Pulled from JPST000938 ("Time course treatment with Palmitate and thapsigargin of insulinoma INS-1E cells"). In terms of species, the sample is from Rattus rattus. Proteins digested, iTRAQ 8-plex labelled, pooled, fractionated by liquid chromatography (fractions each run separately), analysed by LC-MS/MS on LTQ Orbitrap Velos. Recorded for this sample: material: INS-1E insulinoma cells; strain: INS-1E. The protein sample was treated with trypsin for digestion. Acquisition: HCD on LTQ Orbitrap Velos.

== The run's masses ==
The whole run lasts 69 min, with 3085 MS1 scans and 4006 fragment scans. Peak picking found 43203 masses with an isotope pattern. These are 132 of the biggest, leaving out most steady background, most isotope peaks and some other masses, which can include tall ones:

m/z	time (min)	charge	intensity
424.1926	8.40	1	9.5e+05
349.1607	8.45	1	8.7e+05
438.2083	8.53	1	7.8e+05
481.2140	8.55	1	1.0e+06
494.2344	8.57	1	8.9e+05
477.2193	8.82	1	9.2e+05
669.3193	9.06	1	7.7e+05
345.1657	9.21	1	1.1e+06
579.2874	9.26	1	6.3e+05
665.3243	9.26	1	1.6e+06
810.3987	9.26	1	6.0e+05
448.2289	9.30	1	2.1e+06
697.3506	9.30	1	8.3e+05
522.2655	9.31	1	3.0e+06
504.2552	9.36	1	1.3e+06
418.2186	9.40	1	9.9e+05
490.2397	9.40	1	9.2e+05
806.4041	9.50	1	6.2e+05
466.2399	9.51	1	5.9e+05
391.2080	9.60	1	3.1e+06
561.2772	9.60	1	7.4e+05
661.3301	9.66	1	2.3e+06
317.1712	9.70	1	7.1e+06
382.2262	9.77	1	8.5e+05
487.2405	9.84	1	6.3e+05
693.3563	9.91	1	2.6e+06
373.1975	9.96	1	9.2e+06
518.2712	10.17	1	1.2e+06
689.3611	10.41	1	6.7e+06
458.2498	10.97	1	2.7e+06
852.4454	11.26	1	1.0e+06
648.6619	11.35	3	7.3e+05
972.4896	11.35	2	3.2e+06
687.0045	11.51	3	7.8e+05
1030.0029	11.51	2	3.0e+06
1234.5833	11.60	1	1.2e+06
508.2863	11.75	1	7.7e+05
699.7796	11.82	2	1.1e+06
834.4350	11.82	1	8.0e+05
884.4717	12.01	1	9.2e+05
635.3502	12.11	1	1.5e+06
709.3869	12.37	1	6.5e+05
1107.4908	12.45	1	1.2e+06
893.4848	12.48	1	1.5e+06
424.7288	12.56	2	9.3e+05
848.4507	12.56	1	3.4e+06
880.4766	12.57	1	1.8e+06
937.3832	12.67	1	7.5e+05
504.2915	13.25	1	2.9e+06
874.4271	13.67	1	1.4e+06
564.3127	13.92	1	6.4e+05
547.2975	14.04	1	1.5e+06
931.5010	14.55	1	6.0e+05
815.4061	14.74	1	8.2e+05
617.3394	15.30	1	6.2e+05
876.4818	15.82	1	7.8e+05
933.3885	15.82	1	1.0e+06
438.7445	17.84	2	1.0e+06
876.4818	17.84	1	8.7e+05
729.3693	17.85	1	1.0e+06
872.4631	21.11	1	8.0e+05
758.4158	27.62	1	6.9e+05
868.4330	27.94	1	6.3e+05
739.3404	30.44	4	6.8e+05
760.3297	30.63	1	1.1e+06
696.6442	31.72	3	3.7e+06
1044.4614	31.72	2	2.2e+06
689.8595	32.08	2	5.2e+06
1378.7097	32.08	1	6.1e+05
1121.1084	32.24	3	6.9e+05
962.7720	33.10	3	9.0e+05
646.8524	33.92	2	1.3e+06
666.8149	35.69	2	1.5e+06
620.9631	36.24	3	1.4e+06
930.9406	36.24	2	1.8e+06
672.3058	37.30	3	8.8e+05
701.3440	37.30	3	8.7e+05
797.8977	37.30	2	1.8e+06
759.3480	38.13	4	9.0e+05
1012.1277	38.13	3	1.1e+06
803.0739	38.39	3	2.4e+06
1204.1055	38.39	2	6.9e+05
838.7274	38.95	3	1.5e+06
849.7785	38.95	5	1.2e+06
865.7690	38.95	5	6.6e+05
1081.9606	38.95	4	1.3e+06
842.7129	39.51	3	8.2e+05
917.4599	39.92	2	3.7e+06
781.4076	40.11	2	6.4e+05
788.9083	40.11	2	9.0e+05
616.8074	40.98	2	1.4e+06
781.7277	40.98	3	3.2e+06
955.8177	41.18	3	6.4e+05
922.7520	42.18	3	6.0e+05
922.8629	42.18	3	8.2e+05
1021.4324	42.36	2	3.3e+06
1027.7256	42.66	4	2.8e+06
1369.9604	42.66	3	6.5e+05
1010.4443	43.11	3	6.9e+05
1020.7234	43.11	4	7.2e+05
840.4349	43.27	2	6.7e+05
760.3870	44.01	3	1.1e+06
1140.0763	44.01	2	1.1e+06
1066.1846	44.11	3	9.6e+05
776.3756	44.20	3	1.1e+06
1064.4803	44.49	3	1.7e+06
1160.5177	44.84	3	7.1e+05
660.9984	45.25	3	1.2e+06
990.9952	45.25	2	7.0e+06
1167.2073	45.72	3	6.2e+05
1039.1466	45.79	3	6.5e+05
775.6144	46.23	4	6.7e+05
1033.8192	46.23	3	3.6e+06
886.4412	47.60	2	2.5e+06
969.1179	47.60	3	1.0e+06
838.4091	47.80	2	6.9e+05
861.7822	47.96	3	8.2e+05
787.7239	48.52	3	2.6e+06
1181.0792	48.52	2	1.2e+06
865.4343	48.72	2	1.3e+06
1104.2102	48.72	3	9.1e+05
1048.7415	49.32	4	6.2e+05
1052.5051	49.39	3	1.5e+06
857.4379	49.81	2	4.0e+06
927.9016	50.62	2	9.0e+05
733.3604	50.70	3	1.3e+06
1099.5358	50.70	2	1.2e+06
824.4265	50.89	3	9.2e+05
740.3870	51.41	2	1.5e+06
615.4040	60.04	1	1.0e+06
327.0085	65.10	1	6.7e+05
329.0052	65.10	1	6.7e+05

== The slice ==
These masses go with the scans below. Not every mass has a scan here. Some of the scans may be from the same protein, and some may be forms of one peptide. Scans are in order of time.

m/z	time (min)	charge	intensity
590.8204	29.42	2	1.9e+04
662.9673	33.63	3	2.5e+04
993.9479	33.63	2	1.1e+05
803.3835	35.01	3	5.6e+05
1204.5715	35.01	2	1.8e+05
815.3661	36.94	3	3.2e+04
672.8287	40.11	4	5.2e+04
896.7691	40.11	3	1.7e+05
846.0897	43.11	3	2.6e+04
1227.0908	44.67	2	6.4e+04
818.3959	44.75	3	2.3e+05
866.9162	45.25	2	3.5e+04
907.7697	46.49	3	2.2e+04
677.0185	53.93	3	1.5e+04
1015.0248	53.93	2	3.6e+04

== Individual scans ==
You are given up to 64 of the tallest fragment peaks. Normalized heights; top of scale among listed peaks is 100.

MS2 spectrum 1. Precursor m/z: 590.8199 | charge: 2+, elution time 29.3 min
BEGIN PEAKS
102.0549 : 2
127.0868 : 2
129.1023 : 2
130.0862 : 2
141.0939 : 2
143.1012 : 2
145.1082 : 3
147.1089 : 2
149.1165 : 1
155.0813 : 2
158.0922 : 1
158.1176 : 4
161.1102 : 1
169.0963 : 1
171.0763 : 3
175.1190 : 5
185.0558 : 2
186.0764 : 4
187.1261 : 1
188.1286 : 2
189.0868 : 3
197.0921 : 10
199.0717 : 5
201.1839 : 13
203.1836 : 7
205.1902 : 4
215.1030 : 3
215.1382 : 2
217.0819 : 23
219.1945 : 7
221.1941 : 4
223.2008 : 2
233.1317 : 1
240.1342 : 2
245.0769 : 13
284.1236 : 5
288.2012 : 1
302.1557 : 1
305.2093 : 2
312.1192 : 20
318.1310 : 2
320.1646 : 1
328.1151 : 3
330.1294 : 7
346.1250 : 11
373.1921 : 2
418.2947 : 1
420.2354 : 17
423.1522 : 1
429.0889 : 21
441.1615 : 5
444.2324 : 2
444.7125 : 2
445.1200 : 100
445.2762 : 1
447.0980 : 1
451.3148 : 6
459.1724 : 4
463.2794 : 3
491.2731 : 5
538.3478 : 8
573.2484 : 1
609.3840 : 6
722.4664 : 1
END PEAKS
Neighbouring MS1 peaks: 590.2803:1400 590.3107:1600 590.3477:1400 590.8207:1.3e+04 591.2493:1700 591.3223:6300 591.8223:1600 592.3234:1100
Proposed peptides:
* [+42.0106]-ATDELASK[+304.2054]	0.99
Annotated peaks: 102.0549: immonium E, 197.0921: b_2-H2O, 215.1030: b_2, 305.2093: tag ion, 312.1192: b_3-H2O, 330.1294: b_3, 441.1615: b_4-H2O, 451.3148: y_1, 459.1724: b_4, 538.3478: y_2, 609.3840: y_3, 722.4664: y_4

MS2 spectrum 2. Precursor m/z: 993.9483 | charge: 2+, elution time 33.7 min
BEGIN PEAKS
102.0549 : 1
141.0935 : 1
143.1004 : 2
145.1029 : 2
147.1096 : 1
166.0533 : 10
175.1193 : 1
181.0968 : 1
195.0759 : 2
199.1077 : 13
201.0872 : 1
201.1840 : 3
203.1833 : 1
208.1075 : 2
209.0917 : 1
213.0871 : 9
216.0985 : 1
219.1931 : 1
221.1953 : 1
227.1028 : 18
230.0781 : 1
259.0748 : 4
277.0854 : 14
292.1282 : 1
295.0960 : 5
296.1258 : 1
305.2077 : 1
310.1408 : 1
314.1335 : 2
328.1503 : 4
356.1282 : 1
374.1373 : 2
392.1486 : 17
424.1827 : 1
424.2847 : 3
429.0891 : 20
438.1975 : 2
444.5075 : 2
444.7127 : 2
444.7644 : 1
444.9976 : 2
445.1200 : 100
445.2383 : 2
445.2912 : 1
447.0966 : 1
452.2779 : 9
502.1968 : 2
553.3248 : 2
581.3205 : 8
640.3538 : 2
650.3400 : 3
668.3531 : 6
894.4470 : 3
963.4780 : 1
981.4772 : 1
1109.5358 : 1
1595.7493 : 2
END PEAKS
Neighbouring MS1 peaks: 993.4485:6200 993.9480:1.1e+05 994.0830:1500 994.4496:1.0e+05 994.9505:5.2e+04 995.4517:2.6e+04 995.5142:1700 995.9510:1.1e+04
Proposed peptides:
* [+304.2054]-FESPESQASAEQPEM[+15.9949]	0.99
Annotated peaks: 102.0549: immonium E, 166.0533: y_1, 277.0854: y_2-H2O, 295.0960: y_2, 296.1258: internal-ESP-H2O, 305.2077: tag ion, 314.1335: internal-ESP, 328.1503: y_3-CH4SO, 374.1373: y_3-H2O, 392.1486: y_3, 424.2847: a_1, 452.2779: b_1, 502.1968: y_4-H2O, 553.3248: a_2, 581.3205: b_2, 640.3538: a_3, 650.3400: b_3-H2O, 668.3531: b_3, 894.4470: b_5, 963.4780: b_6-H2O, 981.4772: b_6, 1109.5358: b_7, 1595.7493: b_12

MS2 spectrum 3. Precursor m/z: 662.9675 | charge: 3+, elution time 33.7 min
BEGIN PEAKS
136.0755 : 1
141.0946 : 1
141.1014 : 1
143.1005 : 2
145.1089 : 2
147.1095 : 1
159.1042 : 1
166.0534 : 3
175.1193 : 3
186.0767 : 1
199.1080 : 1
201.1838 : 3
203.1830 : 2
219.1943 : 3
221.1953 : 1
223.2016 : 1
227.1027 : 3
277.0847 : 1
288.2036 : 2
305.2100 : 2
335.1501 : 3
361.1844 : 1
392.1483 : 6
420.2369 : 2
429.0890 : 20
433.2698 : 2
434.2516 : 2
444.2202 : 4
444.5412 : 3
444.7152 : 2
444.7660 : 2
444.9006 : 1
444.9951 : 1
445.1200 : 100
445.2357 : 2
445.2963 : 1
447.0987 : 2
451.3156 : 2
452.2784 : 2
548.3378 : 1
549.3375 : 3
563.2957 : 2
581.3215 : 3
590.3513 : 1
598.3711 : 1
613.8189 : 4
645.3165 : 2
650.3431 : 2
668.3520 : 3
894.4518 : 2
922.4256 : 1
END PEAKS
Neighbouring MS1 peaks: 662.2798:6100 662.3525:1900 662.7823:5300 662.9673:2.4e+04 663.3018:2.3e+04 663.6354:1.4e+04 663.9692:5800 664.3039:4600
The same neutral mass as scan 2, in a different charge state and at about the same time. Shared peaks include that scan's b_1, b_2, b_3, b_5, y_1 and y_3.
Proposed peptides:
* [+304.2054]-FESPESQASAEQPEM[+15.9949]	0.90
Annotated peaks: 166.0534: y_1, 277.0847: y_2-H2O, 305.2100: tag ion, 392.1483: y_3, 452.2784: b_1, 581.3215: b_2, 650.3431: b_3-H2O, 668.3520: b_3, 894.4518: b_5

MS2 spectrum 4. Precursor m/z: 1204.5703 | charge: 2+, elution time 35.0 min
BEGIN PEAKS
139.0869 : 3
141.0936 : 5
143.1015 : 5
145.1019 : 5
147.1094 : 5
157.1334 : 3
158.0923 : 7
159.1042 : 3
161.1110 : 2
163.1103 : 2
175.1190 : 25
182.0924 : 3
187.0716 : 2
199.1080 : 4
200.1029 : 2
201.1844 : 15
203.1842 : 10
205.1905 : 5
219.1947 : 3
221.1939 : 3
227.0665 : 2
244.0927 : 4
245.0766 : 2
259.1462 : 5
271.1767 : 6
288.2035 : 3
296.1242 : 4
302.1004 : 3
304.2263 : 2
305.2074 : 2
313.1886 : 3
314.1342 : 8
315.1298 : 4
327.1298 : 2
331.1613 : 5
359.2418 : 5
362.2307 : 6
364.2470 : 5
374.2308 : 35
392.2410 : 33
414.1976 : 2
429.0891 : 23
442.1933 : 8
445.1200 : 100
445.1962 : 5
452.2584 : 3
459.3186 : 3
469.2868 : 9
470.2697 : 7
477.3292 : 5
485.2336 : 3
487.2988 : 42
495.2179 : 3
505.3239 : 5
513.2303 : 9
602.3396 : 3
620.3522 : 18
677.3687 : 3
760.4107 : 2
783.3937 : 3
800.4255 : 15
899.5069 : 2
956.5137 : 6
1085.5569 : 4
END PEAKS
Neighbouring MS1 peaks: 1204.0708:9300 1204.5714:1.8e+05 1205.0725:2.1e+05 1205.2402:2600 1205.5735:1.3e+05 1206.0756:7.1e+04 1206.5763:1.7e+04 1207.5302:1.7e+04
Proposed peptides:
* [+304.2054]-SIDGTADDEDEGVPTDQAIR	0.99
Annotated peaks: 158.0923: y_1-NH3, 175.1190: y_1, 271.1767: y_2-NH3, 288.2035: y_2, 296.1242: internal-PTD-H2O, 302.1004: internal-ADD, 305.2074: tag ion, 313.1886: internal-QAI, 314.1342: internal-PTD, 315.1298: internal-DQA, 359.2418: y_3, 364.2470: a_1, 392.2410: b_1, 442.1933: internal-PTDQ, 469.2868: y_4-H2O, 470.2697: y_4-NH3, 477.3292: a_2, 487.2988: y_4, 505.3239: b_2, 513.2303: internal-PTDQA, 602.3396: y_5, 620.3522: b_3, 677.3687: b_4, 760.4107: b_5-H2O, 783.3937: y_7-NH3, 800.4255: y_7, 899.5069: y_8, 956.5137: y_9, 1085.5569: y_10

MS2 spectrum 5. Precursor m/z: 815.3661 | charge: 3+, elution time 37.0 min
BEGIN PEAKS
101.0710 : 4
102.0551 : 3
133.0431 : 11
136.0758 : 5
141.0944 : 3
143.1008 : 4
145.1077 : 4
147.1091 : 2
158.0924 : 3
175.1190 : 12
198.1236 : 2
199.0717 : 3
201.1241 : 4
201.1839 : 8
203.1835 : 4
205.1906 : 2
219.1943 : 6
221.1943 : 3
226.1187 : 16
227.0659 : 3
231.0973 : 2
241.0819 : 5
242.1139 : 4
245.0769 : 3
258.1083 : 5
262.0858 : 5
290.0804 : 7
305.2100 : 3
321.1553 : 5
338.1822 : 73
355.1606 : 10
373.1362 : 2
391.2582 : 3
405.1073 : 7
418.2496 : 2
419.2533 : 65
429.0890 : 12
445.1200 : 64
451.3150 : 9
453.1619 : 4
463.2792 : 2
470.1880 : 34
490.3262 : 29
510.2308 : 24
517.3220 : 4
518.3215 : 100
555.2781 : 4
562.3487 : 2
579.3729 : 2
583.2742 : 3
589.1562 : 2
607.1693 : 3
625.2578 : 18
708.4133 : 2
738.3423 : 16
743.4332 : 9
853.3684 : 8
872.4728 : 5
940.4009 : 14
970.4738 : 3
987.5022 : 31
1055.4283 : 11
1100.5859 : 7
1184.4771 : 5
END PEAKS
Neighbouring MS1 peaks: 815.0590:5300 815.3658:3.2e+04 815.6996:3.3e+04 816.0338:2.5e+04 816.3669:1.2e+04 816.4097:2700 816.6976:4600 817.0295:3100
Proposed peptides:
* [+304.2054]-NVPQEDIC[+57.0215]EDSDIDGDYR	0.99
Annotated peaks: 101.0710: immonium Q, 102.0551: immonium E, 133.0431: immonium C(cam), 136.0758: immonium Y, 158.0924: y_1-NH3, 175.1190: y_1, 198.1236: internal-PQ-CO, 226.1187: internal-PQ, 227.0659: internal-ED-H2O, 245.0769: internal-ED, 258.1083: internal-QE, 262.0858: internal-C[+57.0215]E-CO, 290.0804: internal-C[+57.0215]E, 305.2100: tag ion, 321.1553: y_2-NH3, 338.1822: y_2, 355.1606: internal-PQE, 373.1362: internal-QED, 391.2582: a_1, 405.1073: internal-C[+57.0215]ED, 419.2533: b_1, 470.1880: internal-PQED, 490.3262: a_2, 510.2308: y_4, 518.3215: b_2, 583.2742: internal-PQEDI, 625.2578: y_5, 738.3423: y_6, 743.4332: b_4, 853.3684: y_7, 872.4728: b_5, 940.4009: y_8, 970.4738: b_6-NH3, 987.5022: b_6, 1055.4283: y_9, 1100.5859: b_7, 1184.4771: y_10

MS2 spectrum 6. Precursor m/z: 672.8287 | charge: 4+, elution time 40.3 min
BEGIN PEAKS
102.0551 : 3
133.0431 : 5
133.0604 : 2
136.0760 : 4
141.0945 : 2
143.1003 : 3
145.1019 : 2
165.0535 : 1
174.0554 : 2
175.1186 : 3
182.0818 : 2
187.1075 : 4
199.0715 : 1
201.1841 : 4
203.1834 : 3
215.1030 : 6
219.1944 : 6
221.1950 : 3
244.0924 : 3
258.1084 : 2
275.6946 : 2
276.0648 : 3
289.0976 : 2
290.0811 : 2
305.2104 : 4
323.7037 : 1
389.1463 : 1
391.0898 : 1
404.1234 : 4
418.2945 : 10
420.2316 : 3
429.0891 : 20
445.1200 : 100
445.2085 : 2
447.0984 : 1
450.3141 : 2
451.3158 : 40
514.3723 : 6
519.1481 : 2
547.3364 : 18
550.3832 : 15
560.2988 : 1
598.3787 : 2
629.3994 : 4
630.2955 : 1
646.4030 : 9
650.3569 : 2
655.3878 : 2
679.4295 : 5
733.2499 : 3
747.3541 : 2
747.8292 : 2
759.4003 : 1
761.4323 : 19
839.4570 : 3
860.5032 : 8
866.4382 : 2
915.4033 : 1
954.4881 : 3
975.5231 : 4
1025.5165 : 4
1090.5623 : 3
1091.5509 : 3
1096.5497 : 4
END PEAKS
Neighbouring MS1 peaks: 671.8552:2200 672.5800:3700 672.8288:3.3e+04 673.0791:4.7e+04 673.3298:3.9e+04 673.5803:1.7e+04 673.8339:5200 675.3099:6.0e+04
Proposed peptides:
* [+304.2054]-LEVDVDDC[+57.0215]QDVAADC[+57.0215]EVK[+304.2054]	0.99
Annotated peaks: 102.0551: immonium E, 133.0431: immonium C(cam), 258.1084: internal-AAD, 275.6946: y_2 2+, 305.2104: tag ion, 389.1463: internal-C[+57.0215]EV, 391.0898: internal-DDC[+57.0215], 404.1234: internal-DC[+57.0215]Q, 418.2945: b_1, 420.2316: y_4 2+, 451.3158: y_1, 519.1481: internal-DDC[+57.0215]Q, 547.3364: b_2, 550.3832: y_2, 646.4030: b_3, 679.4295: y_3, 761.4323: b_4, 839.4570: y_4, 860.5032: b_5, 954.4881: y_5, 975.5231: b_6, 1025.5165: y_6, 1090.5623: b_7, 1091.5509: b_7 isotope, 1096.5497: y_7

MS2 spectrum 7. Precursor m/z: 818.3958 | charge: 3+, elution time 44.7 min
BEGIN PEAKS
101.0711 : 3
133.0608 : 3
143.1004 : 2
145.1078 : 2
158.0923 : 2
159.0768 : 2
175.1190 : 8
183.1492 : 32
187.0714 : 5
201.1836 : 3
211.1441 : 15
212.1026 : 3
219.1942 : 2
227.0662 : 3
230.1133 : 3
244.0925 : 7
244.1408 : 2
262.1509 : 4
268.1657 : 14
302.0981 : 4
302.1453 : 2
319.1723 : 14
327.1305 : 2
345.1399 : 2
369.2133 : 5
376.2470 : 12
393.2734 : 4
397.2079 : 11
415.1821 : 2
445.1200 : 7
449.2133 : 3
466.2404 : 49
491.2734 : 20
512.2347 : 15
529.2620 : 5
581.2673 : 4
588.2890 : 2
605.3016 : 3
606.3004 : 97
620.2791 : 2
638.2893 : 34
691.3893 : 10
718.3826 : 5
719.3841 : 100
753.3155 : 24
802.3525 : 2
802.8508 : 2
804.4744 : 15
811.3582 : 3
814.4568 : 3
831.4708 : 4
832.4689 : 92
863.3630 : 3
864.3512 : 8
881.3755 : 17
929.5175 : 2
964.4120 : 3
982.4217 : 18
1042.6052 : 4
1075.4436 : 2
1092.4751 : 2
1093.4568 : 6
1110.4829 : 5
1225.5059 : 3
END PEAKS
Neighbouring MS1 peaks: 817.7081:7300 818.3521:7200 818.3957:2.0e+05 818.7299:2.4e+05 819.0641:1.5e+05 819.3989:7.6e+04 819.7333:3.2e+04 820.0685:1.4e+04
Proposed peptides:
* [+304.2054]-ADDLLPLGEDQTQDGDFGSR	0.99
Annotated peaks: 101.0711: immonium Q, 158.0923: y_1-NH3, 159.0768: internal-GE-CO, 175.1190: y_1, 183.1492: internal-LP-CO, 187.0714: internal-GE, 211.1441: internal-LP, 212.1026: internal-QT-H2O, 230.1133: internal-QT, 244.0925: internal-DQ, 244.1408: y_2-H2O, 262.1509: y_2, 268.1657: internal-PLG, 302.0981: internal-GED, 302.1453: y_3-NH3, 319.1723: y_3, 327.1305: internal-DQT-H2O, 345.1399: internal-DQT, 376.2470: b_1, 397.2079: internal-PLGE, 415.1821: internal-LGED, 449.2133: y_4-NH3, 466.2404: y_4, 491.2734: b_2, 512.2347: internal-PLGED, 581.2673: y_5, 588.2890: b_3-H2O, 606.3004: b_3, 620.2791: y_6-H2O, 638.2893: y_6, 691.3893: a_4, 719.3841: b_4, 753.3155: y_7, 802.3525: y_15-H2O 2+, 802.8508: y_15-NH3 2+, 804.4744: a_5, 811.3582: y_15 2+, 814.4568: b_5-H2O, 832.4689: b_5, 863.3630: y_8-H2O, 864.3512: y_8-NH3, 881.3755: y_8, 929.5175: b_6, 964.4120: y_9-H2O, 982.4217: y_9, 1042.6052: b_7, 1092.4751: y_10-H2O, 1093.4568: y_10-NH3, 1110.4829: y_10, 1225.5059: y_11

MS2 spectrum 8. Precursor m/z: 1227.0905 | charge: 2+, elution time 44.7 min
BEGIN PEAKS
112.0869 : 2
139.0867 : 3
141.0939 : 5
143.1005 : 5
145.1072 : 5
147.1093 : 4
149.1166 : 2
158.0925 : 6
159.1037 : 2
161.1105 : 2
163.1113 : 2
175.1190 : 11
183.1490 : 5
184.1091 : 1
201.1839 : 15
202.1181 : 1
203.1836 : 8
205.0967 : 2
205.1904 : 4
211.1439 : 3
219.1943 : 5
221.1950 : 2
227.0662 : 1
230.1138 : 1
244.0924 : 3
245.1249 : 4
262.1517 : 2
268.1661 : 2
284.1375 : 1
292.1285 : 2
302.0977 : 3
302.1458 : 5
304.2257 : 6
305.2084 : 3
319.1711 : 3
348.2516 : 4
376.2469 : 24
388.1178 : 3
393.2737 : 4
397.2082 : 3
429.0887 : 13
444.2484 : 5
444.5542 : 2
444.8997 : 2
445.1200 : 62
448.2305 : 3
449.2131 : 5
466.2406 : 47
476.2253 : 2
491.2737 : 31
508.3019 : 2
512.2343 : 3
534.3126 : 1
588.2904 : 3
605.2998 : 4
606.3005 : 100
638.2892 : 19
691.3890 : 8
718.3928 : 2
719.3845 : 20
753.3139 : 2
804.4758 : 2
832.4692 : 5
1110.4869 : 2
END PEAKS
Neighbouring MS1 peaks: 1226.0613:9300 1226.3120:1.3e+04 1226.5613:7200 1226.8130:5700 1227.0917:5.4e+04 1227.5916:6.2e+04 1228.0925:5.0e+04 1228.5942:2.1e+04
Same neutral mass as scan 7, at another charge and at about the same time. The peaks in common include scan 7's b_5, y_1, y_2, y_3, y_4, y_6, y_7 and y_10.
Proposed peptides:
* [+304.2054]-ADDLLPLGEDQTQDGDFGSR	0.99
Annotated peaks: 112.0869: immonium R-NH3, 158.0925: y_1-NH3, 175.1190: y_1, 183.1490: internal-LP-CO, 202.1181: internal-QT-CO, 205.0967: internal-FG, 211.1439: internal-LP, 230.1138: internal-QT, 244.0924: internal-DQ, 245.1249: y_2-NH3, 262.1517: y_2, 268.1661: internal-PLG, 292.1285: internal-FGS, 302.0977: internal-GED, 302.1458: y_3-NH3, 305.2084: tag ion, 319.1711: y_3, 348.2516: a_1, 376.2469: b_1, 397.2082: internal-PLGE, 448.2305: y_4-H2O, 449.2131: y_4-NH3, 466.2406: y_4, 491.2737: b_2, 512.2343: internal-PLGED, 588.2904: b_3-H2O, 606.3005: b_3, 638.2892: y_6, 691.3890: a_4, 719.3845: b_4, 753.3139: y_7, 804.4758: a_5, 832.4692: b_5, 1110.4869: y_10

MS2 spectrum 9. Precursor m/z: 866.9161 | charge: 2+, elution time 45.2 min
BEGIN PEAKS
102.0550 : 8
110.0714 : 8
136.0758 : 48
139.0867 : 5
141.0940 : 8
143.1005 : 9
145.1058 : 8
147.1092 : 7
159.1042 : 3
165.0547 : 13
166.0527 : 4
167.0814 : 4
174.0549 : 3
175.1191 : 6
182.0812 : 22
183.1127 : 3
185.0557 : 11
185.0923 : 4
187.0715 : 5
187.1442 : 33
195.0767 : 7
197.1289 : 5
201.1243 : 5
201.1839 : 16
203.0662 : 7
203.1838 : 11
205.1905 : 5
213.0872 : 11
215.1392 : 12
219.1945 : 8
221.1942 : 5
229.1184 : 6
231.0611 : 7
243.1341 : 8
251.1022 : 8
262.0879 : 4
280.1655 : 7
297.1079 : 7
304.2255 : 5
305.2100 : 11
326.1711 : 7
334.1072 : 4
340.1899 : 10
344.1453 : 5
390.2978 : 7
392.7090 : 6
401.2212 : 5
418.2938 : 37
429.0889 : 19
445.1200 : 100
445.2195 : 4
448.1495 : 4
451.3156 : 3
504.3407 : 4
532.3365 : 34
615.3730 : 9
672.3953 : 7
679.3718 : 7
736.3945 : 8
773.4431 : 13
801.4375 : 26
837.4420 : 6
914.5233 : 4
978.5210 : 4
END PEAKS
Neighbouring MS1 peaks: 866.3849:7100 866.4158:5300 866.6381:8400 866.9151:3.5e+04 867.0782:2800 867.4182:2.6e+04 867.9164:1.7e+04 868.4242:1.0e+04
Proposed peptides:
* [+304.2054]-LNM[+15.9949]GEIETLDDY	0.99
Annotated peaks: 102.0550: immonium E, 136.0758: immonium Y, 182.0812: y_1, 297.1079: y_2, 305.2100: tag ion, 334.1072: internal-M[+15.9949]GE, 344.1453: internal-LDD, 390.2978: a_1, 418.2938: b_1, 448.1495: internal-NM[+15.9949]GE, 504.3407: a_2, 532.3365: b_2, 615.3730: b_3-CH4SO, 672.3953: b_4-CH4SO, 679.3718: b_3, 736.3945: b_4, 801.4375: b_5-CH4SO, 914.5233: b_6-CH4SO, 978.5210: b_6

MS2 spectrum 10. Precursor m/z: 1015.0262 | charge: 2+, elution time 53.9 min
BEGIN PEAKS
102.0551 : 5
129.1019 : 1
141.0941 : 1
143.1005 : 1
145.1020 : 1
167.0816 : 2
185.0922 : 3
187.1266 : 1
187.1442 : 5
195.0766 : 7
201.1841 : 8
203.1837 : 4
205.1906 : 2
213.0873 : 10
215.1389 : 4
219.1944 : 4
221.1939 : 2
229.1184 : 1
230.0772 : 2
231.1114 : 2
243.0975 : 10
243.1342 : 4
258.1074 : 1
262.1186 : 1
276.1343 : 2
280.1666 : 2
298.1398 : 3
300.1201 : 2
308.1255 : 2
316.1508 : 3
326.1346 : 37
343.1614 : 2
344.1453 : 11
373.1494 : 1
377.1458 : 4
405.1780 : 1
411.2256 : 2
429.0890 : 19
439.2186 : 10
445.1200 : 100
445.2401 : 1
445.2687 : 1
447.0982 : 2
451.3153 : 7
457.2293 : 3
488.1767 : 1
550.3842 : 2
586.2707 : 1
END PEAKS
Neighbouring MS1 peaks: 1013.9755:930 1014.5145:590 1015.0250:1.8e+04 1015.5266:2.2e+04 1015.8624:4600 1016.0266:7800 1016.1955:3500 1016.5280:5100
Proposed peptides:
* [+42.0106]-AETLEFNDIFQEVK[+304.2054]	0.90
Annotated peaks: 102.0551: immonium E, 243.0975: b_2, 316.1508: a_3, 326.1346: b_3-H2O, 343.1614: internal-NDI, 344.1453: b_3, 377.1458: internal-FND, 405.1780: internal-FQE, 439.2186: b_4-H2O, 451.3153: y_1, 457.2293: b_4, 550.3842: y_2, 586.2707: b_5

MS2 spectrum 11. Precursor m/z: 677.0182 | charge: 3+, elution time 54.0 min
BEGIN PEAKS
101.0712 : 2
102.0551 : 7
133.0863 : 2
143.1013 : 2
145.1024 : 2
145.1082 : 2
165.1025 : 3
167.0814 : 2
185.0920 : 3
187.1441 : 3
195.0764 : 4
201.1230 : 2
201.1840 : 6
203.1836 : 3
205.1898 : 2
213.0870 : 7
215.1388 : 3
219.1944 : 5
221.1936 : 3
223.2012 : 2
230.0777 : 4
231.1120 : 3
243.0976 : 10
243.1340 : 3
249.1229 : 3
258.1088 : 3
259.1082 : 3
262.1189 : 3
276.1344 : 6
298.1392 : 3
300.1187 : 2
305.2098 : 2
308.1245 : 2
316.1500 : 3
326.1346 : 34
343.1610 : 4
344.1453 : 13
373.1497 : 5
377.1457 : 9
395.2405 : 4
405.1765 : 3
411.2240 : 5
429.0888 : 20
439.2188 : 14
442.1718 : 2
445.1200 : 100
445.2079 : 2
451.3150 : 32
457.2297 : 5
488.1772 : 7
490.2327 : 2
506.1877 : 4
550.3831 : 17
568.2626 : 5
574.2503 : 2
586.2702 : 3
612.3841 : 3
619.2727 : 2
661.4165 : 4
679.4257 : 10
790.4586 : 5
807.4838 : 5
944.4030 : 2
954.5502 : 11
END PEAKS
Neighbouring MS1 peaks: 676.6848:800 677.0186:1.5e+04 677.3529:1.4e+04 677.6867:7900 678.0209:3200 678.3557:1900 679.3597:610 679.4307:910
The same neutral mass as scan 10, at another charge and at about the same time. The peaks in common include scan 10's b_2, b_3, b_4, b_5, y_1 and y_2.
Proposed peptides:
* [+42.0106]-AETLEFNDIFQEVK[+304.2054]	0.99
Annotated peaks: 101.0712: immonium Q, 102.0551: immonium E, 243.0976: b_2, 305.2098: tag ion, 316.1500: a_3, 326.1346: b_3-H2O, 343.1610: internal-NDI, 344.1453: b_3, 377.1457: internal-FND, 395.2405: y_4-H2O 2+, 405.1765: internal-FQE, 439.2188: b_4-H2O, 451.3150: y_1, 457.2297: b_4, 490.2327: internal-FNDI, 506.1877: internal-EFND, 550.3831: y_2, 568.2626: b_5-H2O, 586.2702: b_5, 661.4165: y_3-H2O, 679.4257: y_3, 790.4586: y_4-NH3, 807.4838: y_4, 944.4030: b_8-H2O, 954.5502: y_5

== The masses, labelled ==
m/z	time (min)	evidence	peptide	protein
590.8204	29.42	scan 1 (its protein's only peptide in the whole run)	[+42.0106]-ATDELASK[+304.2054]	Efhd2 (rests on one peptide)
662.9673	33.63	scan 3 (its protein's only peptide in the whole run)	[+304.2054]-FESPESQASAEQPEM[+15.9949]	Vps26a (rests on one peptide)
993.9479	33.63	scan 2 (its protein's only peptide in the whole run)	[+304.2054]-FESPESQASAEQPEM[+15.9949]	Vps26a (rests on one peptide)
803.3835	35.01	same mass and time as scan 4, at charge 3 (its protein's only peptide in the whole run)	[+304.2054]-SIDGTADDEDEGVPTDQAIR	Pds5b (rests on one peptide)
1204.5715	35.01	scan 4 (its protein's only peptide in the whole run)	[+304.2054]-SIDGTADDEDEGVPTDQAIR	Pds5b (rests on one peptide)
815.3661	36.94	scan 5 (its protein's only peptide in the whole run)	[+304.2054]-NVPQEDIC[+57.0215]EDSDIDGDYR	Kpna4 (rests on one peptide)
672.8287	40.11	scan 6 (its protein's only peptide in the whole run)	[+304.2054]-LEVDVDDC[+57.0215]QDVAADC[+57.0215]EVK[+304.2054]	Txn (rests on one peptide)
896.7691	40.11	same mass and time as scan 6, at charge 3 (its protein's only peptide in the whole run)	[+304.2054]-LEVDVDDC[+57.0215]QDVAADC[+57.0215]EVK[+304.2054]	Txn (rests on one peptide)
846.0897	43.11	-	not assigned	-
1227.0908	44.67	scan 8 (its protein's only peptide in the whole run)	[+304.2054]-ADDLLPLGEDQTQDGDFGSR	Sart1 (rests on one peptide)
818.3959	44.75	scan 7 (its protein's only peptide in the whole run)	[+304.2054]-ADDLLPLGEDQTQDGDFGSR	Sart1 (rests on one peptide)
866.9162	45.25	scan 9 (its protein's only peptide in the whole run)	[+304.2054]-LNM[+15.9949]GEIETLDDY	Gigyf2 (rests on one peptide)
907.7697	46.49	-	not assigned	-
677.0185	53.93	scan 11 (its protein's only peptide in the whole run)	[+42.0106]-AETLEFNDIFQEVK[+304.2054]	Ssrp1 (rests on one peptide)
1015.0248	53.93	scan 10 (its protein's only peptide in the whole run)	[+42.0106]-AETLEFNDIFQEVK[+304.2054]	Ssrp1 (rests on one peptide)